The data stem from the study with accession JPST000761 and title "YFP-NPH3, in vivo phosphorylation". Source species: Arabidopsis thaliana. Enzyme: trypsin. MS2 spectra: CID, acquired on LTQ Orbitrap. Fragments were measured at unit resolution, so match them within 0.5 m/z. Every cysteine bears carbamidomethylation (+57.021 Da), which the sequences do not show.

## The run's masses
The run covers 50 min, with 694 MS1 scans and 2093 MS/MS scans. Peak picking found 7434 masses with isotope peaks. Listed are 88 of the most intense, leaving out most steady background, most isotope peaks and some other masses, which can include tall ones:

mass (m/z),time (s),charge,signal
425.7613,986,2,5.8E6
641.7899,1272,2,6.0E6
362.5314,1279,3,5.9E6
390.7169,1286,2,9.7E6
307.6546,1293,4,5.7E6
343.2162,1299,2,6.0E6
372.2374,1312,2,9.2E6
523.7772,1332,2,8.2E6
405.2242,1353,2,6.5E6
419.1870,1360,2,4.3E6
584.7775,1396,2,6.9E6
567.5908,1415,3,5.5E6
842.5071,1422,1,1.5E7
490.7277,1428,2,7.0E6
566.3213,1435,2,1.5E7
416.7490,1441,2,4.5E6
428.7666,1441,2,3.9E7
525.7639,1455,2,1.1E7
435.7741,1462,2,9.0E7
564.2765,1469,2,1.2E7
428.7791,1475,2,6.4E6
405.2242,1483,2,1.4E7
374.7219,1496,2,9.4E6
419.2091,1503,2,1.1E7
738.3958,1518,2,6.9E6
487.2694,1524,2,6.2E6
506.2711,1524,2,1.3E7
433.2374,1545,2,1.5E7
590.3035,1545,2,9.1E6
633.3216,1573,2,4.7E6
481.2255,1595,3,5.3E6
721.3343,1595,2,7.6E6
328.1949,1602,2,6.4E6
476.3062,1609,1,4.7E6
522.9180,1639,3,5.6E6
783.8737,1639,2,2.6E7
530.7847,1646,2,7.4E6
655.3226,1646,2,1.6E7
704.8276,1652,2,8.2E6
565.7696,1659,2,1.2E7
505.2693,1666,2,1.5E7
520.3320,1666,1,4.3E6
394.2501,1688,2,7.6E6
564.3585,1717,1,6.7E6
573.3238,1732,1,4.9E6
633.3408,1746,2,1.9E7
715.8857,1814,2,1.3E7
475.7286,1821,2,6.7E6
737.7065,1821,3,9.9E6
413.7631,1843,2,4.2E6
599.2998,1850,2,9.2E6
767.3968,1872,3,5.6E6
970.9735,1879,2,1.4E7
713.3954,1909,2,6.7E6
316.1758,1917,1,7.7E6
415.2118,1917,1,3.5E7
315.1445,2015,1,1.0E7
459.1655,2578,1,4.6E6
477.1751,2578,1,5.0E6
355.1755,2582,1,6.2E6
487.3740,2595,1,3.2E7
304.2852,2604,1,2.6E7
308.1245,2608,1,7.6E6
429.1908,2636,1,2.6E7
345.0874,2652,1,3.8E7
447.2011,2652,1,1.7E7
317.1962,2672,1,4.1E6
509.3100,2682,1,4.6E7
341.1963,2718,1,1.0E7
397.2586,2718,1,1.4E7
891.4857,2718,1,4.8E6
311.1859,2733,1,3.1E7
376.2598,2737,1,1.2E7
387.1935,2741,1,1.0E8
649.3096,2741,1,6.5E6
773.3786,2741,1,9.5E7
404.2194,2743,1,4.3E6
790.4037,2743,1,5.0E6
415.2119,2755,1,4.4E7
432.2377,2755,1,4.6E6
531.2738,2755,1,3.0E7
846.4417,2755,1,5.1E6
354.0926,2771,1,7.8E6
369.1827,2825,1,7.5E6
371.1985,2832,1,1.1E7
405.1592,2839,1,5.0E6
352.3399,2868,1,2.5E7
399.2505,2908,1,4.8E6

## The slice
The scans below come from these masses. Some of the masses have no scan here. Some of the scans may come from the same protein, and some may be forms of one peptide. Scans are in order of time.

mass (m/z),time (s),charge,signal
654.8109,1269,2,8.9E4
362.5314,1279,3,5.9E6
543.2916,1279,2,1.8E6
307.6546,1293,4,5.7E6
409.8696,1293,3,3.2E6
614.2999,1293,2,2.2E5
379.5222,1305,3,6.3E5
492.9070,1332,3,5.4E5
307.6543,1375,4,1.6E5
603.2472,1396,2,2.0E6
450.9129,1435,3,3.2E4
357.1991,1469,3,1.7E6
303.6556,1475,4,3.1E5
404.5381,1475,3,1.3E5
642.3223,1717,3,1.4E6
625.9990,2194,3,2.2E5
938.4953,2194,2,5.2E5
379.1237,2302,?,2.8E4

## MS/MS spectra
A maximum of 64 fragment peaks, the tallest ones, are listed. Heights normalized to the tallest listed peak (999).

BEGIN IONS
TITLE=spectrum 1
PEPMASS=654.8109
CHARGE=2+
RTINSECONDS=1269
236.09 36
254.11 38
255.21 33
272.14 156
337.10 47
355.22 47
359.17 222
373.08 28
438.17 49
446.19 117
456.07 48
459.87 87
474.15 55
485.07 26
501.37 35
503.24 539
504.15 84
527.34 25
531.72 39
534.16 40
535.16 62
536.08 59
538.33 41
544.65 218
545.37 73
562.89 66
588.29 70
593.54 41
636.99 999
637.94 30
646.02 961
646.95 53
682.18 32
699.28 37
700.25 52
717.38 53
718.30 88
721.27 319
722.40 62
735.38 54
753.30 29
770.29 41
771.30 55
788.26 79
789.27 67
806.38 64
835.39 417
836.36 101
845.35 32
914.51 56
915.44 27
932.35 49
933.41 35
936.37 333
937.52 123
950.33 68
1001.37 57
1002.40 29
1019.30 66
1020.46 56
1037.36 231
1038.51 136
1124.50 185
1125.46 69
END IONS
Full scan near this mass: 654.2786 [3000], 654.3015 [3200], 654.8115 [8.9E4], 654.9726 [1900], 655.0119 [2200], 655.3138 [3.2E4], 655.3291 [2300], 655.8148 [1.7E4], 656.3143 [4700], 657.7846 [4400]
Assignment: SPSTTNFAGSSPR
How sure: 0.99
From: Root phototropism protein 3 (RPT3, Q9FMF5)
Fragment ions: 272.14: y2 or b3, 355.22: b4-H2O, 359.17: y3, 373.08: b4, 446.19: y4, 459.87: y9-H2O++, 474.15: b5, 503.24: y5, 504.15: y5 isotope, 562.89: y11++, 588.29: b6, 646.02: precursor-H2O++, 717.38: b7-H2O, 718.30: b7-NH3, 721.27: y7, 722.40: y7 isotope, 735.38: b7, 788.26: b8-H2O, 806.38: b8, 835.39: y8, 836.36: y8 isotope, 845.35: b9-H2O, 932.35: b10-H2O, 936.37: y9, 937.52: y9 isotope, 950.33: b10, 1037.36: b11 or y10, 1124.50: y11, 1125.46: y11 isotope

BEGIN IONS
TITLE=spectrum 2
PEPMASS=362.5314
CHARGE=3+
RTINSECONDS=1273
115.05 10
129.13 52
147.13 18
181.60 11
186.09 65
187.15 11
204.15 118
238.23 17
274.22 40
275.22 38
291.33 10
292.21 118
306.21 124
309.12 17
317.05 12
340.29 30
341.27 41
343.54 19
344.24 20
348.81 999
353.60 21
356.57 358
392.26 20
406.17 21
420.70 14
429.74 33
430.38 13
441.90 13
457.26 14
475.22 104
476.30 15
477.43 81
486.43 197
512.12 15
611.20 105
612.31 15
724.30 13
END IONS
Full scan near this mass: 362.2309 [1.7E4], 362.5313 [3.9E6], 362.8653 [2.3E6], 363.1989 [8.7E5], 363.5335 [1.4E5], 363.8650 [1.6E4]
Assignment: GGLHM[+15.9949]VLSAGK
How sure: 0.95
From: Root phototropism protein 3 (RPT3, Q9FMF5)
Fragment ions: 129.13: y1-H2O, 186.09: y2-H2O, 204.15: y2, 306.21: b6++, 344.24: y4-H2O, 356.57: precursor-H2O+++, 406.17: b8++, 429.74: y8++, 475.22: y5, 476.30: y5 isotope, 477.43: y9-H2O++, 486.43: y9++, 611.20: b6, 612.31: b6 isotope

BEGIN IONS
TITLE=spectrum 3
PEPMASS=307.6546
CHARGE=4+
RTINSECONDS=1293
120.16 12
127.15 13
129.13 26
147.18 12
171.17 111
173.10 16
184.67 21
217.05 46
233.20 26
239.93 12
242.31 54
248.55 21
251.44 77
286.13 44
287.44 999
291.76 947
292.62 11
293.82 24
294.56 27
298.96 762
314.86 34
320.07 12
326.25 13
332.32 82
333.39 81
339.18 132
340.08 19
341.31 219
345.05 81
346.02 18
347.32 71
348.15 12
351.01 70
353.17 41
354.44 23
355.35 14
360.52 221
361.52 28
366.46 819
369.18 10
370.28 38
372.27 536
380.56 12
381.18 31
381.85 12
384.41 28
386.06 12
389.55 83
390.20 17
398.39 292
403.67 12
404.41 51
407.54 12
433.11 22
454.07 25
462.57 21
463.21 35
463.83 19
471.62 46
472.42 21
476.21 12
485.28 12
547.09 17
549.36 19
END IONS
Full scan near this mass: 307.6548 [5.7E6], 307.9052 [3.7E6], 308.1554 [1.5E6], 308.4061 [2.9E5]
Assignment: IGDM[+15.9949]NFHLHK
How sure: 0.95
From: Root phototropism protein 3 (RPT3, Q9FMF5)
Fragment ions: 129.13: y1-H2O, 171.17: b2, 286.13: b3, 341.31: y5++, 372.27: y9+++, 398.39: y6++, 433.11: b4

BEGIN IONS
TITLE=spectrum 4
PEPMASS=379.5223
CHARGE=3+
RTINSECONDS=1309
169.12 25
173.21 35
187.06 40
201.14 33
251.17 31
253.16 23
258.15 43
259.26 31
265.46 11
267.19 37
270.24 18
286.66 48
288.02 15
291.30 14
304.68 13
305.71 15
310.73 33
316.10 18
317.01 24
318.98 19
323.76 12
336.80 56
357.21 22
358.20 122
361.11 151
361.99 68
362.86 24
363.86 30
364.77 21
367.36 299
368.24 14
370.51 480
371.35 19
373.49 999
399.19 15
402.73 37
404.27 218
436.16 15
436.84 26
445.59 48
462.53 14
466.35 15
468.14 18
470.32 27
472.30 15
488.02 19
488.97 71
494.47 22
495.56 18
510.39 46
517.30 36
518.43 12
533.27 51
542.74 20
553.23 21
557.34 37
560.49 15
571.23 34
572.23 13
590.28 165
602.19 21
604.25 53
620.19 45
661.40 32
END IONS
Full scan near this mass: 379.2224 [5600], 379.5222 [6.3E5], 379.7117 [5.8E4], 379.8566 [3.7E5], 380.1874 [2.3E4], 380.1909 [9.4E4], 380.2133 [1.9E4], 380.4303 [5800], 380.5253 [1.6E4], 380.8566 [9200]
Assignment: RCSESIAWK
How sure: 0.75
From: Root phototropism protein 3 (RPT3, Q9FMF5), if the peptide is right
Fragment ions: 317.01: b2, 358.20: b6-H2O++ or y6-H2O++, 367.36: b6++ or y6++, 373.49: precursor-H2O+++, 404.27: y3 or b3, 517.30: y4, 518.43: y4 isotope, 533.27: b4, 604.25: y5, 620.19: b5

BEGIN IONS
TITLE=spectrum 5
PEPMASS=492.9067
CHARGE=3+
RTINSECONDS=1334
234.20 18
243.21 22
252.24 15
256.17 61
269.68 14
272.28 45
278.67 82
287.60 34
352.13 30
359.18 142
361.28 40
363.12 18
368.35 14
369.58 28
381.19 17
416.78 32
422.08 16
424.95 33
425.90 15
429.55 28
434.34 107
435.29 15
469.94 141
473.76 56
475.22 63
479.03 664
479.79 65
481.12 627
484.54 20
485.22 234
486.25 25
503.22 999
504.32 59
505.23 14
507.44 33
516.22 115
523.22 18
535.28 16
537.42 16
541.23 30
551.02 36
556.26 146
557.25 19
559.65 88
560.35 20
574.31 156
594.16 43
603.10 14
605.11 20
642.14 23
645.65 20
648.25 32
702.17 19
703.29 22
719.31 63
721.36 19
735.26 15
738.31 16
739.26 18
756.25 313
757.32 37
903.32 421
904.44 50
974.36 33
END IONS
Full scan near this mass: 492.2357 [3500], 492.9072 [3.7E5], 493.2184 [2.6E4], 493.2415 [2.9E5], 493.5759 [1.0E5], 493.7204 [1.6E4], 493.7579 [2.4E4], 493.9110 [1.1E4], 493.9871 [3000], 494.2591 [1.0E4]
Relative to scan 1, this peptide measures about 168.09 Da heavier. The peaks in common include scan 1's y3 and y5. Shifted by that mass: that scan's b4 to 541.23 (b6 here), b5 to 642.14 (b7 here), b6 to 756.25 (b8 here), b7 to 903.32 (b9 here), b8 to 974.36 (b10 here).
Assignment: APSPSTTNFAGSSPR
How sure: 0.99
From: Root phototropism protein 3 (RPT3, Q9FMF5)
Fragment ions: 256.17: b3, 272.28: y2, 287.60: y6++, 359.18: y3, 361.28: y7++, 479.03: b10-H2O++, 485.22: y5-H2O, 503.22: y5, 504.32: y5 isotope, 516.22: b11++, 541.23: b6, 556.26: y6-H2O, 557.25: y6-H2O isotope, 559.65: b12++, 574.31: y6, 642.14: b7, 756.25: b8, 757.32: b8 isotope, 903.32: b9, 904.44: b9 isotope, 974.36: b10

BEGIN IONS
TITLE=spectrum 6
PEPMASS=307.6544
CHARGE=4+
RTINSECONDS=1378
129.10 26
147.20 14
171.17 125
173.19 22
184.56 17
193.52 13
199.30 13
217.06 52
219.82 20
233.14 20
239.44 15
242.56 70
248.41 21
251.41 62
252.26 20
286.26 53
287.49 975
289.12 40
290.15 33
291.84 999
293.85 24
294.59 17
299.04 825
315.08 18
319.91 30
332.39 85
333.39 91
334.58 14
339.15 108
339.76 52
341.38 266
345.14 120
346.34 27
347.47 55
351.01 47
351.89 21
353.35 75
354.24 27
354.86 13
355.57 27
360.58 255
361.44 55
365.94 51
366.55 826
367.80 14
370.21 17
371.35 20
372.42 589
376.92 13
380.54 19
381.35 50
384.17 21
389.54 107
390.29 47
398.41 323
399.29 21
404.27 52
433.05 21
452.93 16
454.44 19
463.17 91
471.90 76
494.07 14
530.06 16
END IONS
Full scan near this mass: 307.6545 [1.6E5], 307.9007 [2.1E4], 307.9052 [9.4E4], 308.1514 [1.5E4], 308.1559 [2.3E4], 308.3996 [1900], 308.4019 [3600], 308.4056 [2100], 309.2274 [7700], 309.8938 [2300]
Same precursor as scan 3. Recurring here: scan 3's b2, b3, b4, y5++, y6++ and y9+++.
Assignment: IGDM[+15.9949]NFHLHK
How sure: 0.95
From: Root phototropism protein 3 (RPT3, Q9FMF5)
Fragment ions: 171.17: b2, 286.26: b3, 341.38: y5++, 372.42: y9+++, 398.41: y6++, 433.05: b4

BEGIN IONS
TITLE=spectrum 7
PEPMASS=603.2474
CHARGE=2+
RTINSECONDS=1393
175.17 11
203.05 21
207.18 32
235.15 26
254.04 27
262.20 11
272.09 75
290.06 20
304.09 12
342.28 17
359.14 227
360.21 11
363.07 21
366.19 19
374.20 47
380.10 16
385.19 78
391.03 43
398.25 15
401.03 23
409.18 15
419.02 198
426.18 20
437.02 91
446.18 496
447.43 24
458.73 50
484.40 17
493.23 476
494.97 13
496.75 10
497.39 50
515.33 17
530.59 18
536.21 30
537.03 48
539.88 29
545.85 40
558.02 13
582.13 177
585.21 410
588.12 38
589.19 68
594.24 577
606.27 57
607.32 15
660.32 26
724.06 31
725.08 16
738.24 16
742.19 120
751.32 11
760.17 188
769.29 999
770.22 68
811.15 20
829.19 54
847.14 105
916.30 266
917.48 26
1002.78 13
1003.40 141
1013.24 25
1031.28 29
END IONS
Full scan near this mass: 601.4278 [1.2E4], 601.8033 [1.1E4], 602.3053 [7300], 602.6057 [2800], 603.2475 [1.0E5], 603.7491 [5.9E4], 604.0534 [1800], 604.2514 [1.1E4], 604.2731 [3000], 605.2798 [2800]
Assignment: DSSFYCSPSR
How sure: 0.99
From: Root phototropism protein 3 (RPT3, Q9FMF5)
Fragment ions: 203.05: b2, 272.09: b3-H2O, 359.14: y3, 360.21: y3 isotope, 385.19: y6++, 419.02: b4-H2O, 437.02: b4, 446.18: y4, 458.73: y7++, 493.23: y8-H2O++, 545.85: y9++, 582.13: b5-H2O, 588.12: y5-H2O, 589.19: y5-NH3, 594.24: precursor-H2O++, 606.27: y5, 607.32: y5 isotope, 742.19: b6-H2O, 760.17: b6, 769.29: y6, 770.22: y6 isotope, 829.19: b7-H2O, 847.14: b7, 916.30: y7, 917.48: y7 isotope, 1003.40: y8, 1013.24: b9-H2O, 1031.28: b9

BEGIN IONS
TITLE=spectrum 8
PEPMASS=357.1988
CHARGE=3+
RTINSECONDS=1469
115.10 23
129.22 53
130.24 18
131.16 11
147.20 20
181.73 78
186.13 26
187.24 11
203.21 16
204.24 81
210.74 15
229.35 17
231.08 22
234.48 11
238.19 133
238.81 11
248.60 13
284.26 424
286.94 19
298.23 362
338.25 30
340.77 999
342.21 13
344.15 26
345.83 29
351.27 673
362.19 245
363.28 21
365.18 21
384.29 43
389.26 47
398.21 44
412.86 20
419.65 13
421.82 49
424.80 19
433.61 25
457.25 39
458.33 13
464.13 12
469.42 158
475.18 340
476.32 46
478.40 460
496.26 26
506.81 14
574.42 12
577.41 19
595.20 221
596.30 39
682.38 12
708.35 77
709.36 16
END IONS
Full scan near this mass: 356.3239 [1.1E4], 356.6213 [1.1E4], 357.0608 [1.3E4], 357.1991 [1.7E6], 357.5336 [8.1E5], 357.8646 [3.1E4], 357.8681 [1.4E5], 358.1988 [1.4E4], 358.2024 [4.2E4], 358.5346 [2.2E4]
Relative to scan 2, the neutral mass is about 16.00 Da lighter. Recurring here: that scan's y2 and y5. Shifted by that mass, divided by the ion's charge: scan 2's b6 to 595.20, b6++ to 298.23, b8++ to 398.21, y8++ to 421.82, y9++ to 478.40.
Assignment: GGLHMVLSAGK
How sure: 0.99
From: Root phototropism protein 3 (RPT3, Q9FMF5)
Fragment ions: 115.10: b2, 181.73: y4++, 186.13: y2-H2O, 204.24: y2, 238.19: y5++, 298.23: b6++, 351.27: precursor-H2O+++, 362.19: y4, 363.28: y4 isotope, 365.18: b4, 389.26: b8-H2O++, 398.21: b8++, 421.82: y8++, 433.61: b9++, 457.25: y5-H2O, 458.33: y5-H2O isotope, 469.42: y9-H2O++, 475.18: y5, 476.32: y5 isotope, 478.40: y9++, 496.26: b5, 595.20: b6, 596.30: b6 isotope, 708.35: b7, 709.36: b7 isotope

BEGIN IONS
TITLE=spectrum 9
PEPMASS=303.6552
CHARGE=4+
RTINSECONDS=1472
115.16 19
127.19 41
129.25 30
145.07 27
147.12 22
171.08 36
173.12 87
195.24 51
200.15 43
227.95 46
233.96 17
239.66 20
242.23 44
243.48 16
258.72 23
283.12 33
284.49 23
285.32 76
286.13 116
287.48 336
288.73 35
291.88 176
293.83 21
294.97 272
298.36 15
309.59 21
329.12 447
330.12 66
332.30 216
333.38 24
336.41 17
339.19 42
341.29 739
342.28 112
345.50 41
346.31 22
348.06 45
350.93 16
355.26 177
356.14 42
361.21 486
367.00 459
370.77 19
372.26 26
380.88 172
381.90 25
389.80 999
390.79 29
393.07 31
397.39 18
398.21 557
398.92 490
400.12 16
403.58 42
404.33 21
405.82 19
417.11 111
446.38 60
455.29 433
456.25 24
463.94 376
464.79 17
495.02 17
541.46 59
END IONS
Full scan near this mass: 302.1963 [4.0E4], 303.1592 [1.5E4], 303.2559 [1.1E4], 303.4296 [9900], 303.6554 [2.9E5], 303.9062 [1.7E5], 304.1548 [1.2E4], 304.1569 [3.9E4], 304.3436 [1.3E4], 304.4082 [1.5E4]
Relative to scan 6, the neutral mass is about 16.00 Da lighter. The peaks in common include that scan's b2, b3, y5++ and y6++. Shifted by that mass, divided by the ion's charge: that scan's b4 to 417.11, y9+++ to 367.00.
Assignment: IGDMNFHLHK
How sure: 0.99
From: Root phototropism protein 3 (RPT3, Q9FMF5)
Fragment ions: 147.12: y1, 171.08: b2, 286.13: b3, 341.29: y5++, 367.00: y9+++, 398.21: y6++, 417.11: b4, 463.94: y7++

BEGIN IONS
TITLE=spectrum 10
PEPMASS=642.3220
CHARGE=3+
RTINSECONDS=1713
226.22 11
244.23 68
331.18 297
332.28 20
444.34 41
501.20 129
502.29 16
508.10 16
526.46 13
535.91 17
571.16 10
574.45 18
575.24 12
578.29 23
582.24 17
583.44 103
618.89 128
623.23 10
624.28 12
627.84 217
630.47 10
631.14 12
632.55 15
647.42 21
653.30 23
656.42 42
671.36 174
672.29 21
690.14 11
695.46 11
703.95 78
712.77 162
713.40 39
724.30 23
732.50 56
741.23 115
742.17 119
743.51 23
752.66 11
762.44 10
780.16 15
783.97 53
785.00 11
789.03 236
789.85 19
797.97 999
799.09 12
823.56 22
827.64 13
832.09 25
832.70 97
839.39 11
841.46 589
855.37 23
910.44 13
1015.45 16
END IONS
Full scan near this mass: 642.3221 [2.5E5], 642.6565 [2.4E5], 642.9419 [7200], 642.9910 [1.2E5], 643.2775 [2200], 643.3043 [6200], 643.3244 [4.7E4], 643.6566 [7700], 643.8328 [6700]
Assignment: TNGHQDSVACLAGLGISPK
How sure: 0.99
From: Root phototropism protein 3 (RPT3, Q9FMF5)
Fragment ions: 244.23: y2, 331.18: y3, 444.34: y4, 501.20: y5, 502.29: y5 isotope, 583.44: b11-H2O++, 618.89: b12-H2O++, 627.84: b12++ or y13-H2O++, 647.42: b13-H2O++, 656.42: b13++, 671.36: y7, 672.29: y7 isotope, 703.95: b14-H2O++, 712.77: b14++, 724.30: y8-H2O, 732.50: b15-H2O++, 741.23: b15++, 742.17: y8, 789.03: b16-H2O++, 797.97: b16++, 841.46: b17++

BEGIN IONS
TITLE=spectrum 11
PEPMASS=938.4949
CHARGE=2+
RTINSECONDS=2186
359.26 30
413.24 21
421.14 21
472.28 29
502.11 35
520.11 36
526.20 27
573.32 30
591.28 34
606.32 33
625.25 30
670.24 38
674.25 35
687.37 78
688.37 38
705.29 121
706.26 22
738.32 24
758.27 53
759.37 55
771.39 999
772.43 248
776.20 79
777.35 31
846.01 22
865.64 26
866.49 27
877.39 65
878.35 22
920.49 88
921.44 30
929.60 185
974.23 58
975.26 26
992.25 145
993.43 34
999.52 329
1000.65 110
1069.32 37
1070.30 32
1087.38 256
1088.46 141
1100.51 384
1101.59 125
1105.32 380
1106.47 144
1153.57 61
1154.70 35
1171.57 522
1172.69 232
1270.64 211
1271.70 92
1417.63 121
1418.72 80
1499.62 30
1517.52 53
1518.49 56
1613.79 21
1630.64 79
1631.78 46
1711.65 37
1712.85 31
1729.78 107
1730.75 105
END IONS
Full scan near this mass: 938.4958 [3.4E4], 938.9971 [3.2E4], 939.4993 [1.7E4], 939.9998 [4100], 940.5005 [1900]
Assignment: GQSWFVATDIPSDLLVK
How sure: 0.99
From: Root phototropism protein 3 (RPT3, Q9FMF5)
Fragment ions: 359.26: y3, 472.28: y4, 606.32: b5, 674.25: y6, 687.37: b6-H2O, 688.37: b6-H2O isotope, 705.29: b6, 706.26: b6 isotope, 758.27: b7-H2O, 759.37: b7-NH3, 771.39: y7, 772.43: y7 isotope, 776.20: b7, 777.35: b7 isotope, 846.01: y15++, 866.49: y8-H2O, 877.39: b8, 878.35: b8 isotope, 929.60: precursor-H2O++, 992.25: b9, 993.43: b9 isotope, 999.52: y9, 1000.65: y9 isotope, 1087.38: b10-H2O, 1088.46: b10-H2O isotope, 1100.51: y10, 1101.59: y10 isotope, 1105.32: b10, 1106.47: b10 isotope, 1153.57: y11-H2O, 1154.70: y11-H2O isotope, 1171.57: y11, 1172.69: y11 isotope, 1270.64: y12, 1271.70: y12 isotope, 1417.63: y13, 1418.72: y13 isotope, 1499.62: b14-H2O, 1517.52: b14, 1518.49: b14 isotope, 1613.79: b15-NH3, 1630.64: b15, 1631.78: b15 isotope, 1729.78: b16, 1730.75: b16 isotope

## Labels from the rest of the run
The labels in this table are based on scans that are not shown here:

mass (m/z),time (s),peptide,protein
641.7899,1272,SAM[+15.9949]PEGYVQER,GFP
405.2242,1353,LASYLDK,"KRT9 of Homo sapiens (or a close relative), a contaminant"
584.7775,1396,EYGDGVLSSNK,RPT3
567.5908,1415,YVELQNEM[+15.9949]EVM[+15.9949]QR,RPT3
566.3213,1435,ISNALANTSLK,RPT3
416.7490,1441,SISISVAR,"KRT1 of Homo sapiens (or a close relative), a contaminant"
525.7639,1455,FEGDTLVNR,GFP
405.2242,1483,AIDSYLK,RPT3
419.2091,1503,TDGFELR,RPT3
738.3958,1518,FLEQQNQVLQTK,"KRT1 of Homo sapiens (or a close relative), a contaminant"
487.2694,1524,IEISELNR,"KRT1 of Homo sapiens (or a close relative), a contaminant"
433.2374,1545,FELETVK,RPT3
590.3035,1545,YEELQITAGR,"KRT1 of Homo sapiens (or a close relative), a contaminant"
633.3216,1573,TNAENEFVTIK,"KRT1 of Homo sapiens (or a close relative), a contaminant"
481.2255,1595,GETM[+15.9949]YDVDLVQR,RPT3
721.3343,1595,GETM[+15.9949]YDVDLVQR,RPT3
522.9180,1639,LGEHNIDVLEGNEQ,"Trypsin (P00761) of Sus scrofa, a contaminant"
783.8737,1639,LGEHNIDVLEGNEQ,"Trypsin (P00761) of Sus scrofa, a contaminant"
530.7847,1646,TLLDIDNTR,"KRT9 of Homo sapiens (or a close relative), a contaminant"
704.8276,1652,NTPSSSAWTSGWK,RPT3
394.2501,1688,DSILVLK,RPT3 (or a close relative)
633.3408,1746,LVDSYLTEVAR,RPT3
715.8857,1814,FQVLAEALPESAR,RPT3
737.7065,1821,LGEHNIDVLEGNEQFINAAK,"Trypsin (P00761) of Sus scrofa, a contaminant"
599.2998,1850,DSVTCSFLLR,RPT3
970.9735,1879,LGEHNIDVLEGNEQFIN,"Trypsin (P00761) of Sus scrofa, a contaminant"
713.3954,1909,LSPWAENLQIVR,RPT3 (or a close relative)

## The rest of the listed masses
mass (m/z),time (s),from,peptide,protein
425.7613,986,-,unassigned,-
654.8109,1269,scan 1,SPSTTNFAGSSPR,RPT3
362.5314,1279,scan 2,GGLHM[+15.9949]VLSAGK,RPT3
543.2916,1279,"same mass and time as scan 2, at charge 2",GGLHM[+15.9949]VLSAGK,RPT3
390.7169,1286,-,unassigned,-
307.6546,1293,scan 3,IGDM[+15.9949]NFHLHK,RPT3
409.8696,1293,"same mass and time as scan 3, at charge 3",IGDM[+15.9949]NFHLHK,RPT3
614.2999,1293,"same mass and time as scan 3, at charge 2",IGDM[+15.9949]NFHLHK,RPT3
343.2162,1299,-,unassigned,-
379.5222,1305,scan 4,RCSESIAWK (uncertain),"RPT3, if the peptide is right"
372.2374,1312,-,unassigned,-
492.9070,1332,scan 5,APSPSTTNFAGSSPR,RPT3
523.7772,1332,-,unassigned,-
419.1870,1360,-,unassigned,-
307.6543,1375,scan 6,IGDM[+15.9949]NFHLHK,RPT3
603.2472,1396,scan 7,DSSFYCSPSR,RPT3
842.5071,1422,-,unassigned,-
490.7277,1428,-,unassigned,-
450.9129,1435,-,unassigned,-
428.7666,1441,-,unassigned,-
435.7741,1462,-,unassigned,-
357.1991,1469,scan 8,GGLHMVLSAGK,RPT3
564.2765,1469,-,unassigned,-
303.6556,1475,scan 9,IGDMNFHLHK,RPT3
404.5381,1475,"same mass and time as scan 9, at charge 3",IGDMNFHLHK,RPT3
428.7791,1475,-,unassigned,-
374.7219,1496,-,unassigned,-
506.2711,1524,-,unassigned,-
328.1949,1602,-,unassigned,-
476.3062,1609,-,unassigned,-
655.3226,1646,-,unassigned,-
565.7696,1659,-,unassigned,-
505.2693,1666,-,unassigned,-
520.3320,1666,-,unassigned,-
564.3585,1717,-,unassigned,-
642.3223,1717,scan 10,TNGHQDSVACLAGLGISPK,RPT3
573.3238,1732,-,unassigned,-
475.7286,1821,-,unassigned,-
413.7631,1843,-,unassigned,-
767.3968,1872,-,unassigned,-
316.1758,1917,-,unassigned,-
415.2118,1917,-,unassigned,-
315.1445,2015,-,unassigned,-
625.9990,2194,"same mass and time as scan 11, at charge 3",GQSWFVATDIPSDLLVK,RPT3
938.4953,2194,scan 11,GQSWFVATDIPSDLLVK,RPT3
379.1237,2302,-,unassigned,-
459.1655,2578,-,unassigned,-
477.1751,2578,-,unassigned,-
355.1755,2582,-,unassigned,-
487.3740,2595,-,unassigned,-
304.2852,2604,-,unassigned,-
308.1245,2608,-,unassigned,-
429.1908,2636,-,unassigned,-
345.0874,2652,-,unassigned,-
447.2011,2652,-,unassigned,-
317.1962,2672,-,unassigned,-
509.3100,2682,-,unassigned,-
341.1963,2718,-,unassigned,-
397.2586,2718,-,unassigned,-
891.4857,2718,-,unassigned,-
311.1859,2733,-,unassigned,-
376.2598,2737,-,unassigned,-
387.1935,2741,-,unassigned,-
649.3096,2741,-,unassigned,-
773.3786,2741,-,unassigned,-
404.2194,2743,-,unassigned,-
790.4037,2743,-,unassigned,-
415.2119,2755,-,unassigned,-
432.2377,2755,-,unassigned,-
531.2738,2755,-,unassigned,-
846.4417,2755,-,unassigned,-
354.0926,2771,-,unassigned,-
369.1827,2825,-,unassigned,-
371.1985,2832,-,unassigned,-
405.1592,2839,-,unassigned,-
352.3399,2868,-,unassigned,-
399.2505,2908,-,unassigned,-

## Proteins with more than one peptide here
- Scans 1, 2, 3, 5, 6, 7, 8, 9, 10 and 11: 7 peptides of Root phototropism protein 3 (RPT3, Q9FMF5). These scans cover residues 43-69, 211-225, 231-240 and 342-371 of its 746 residues. Scan 4 may belong here too.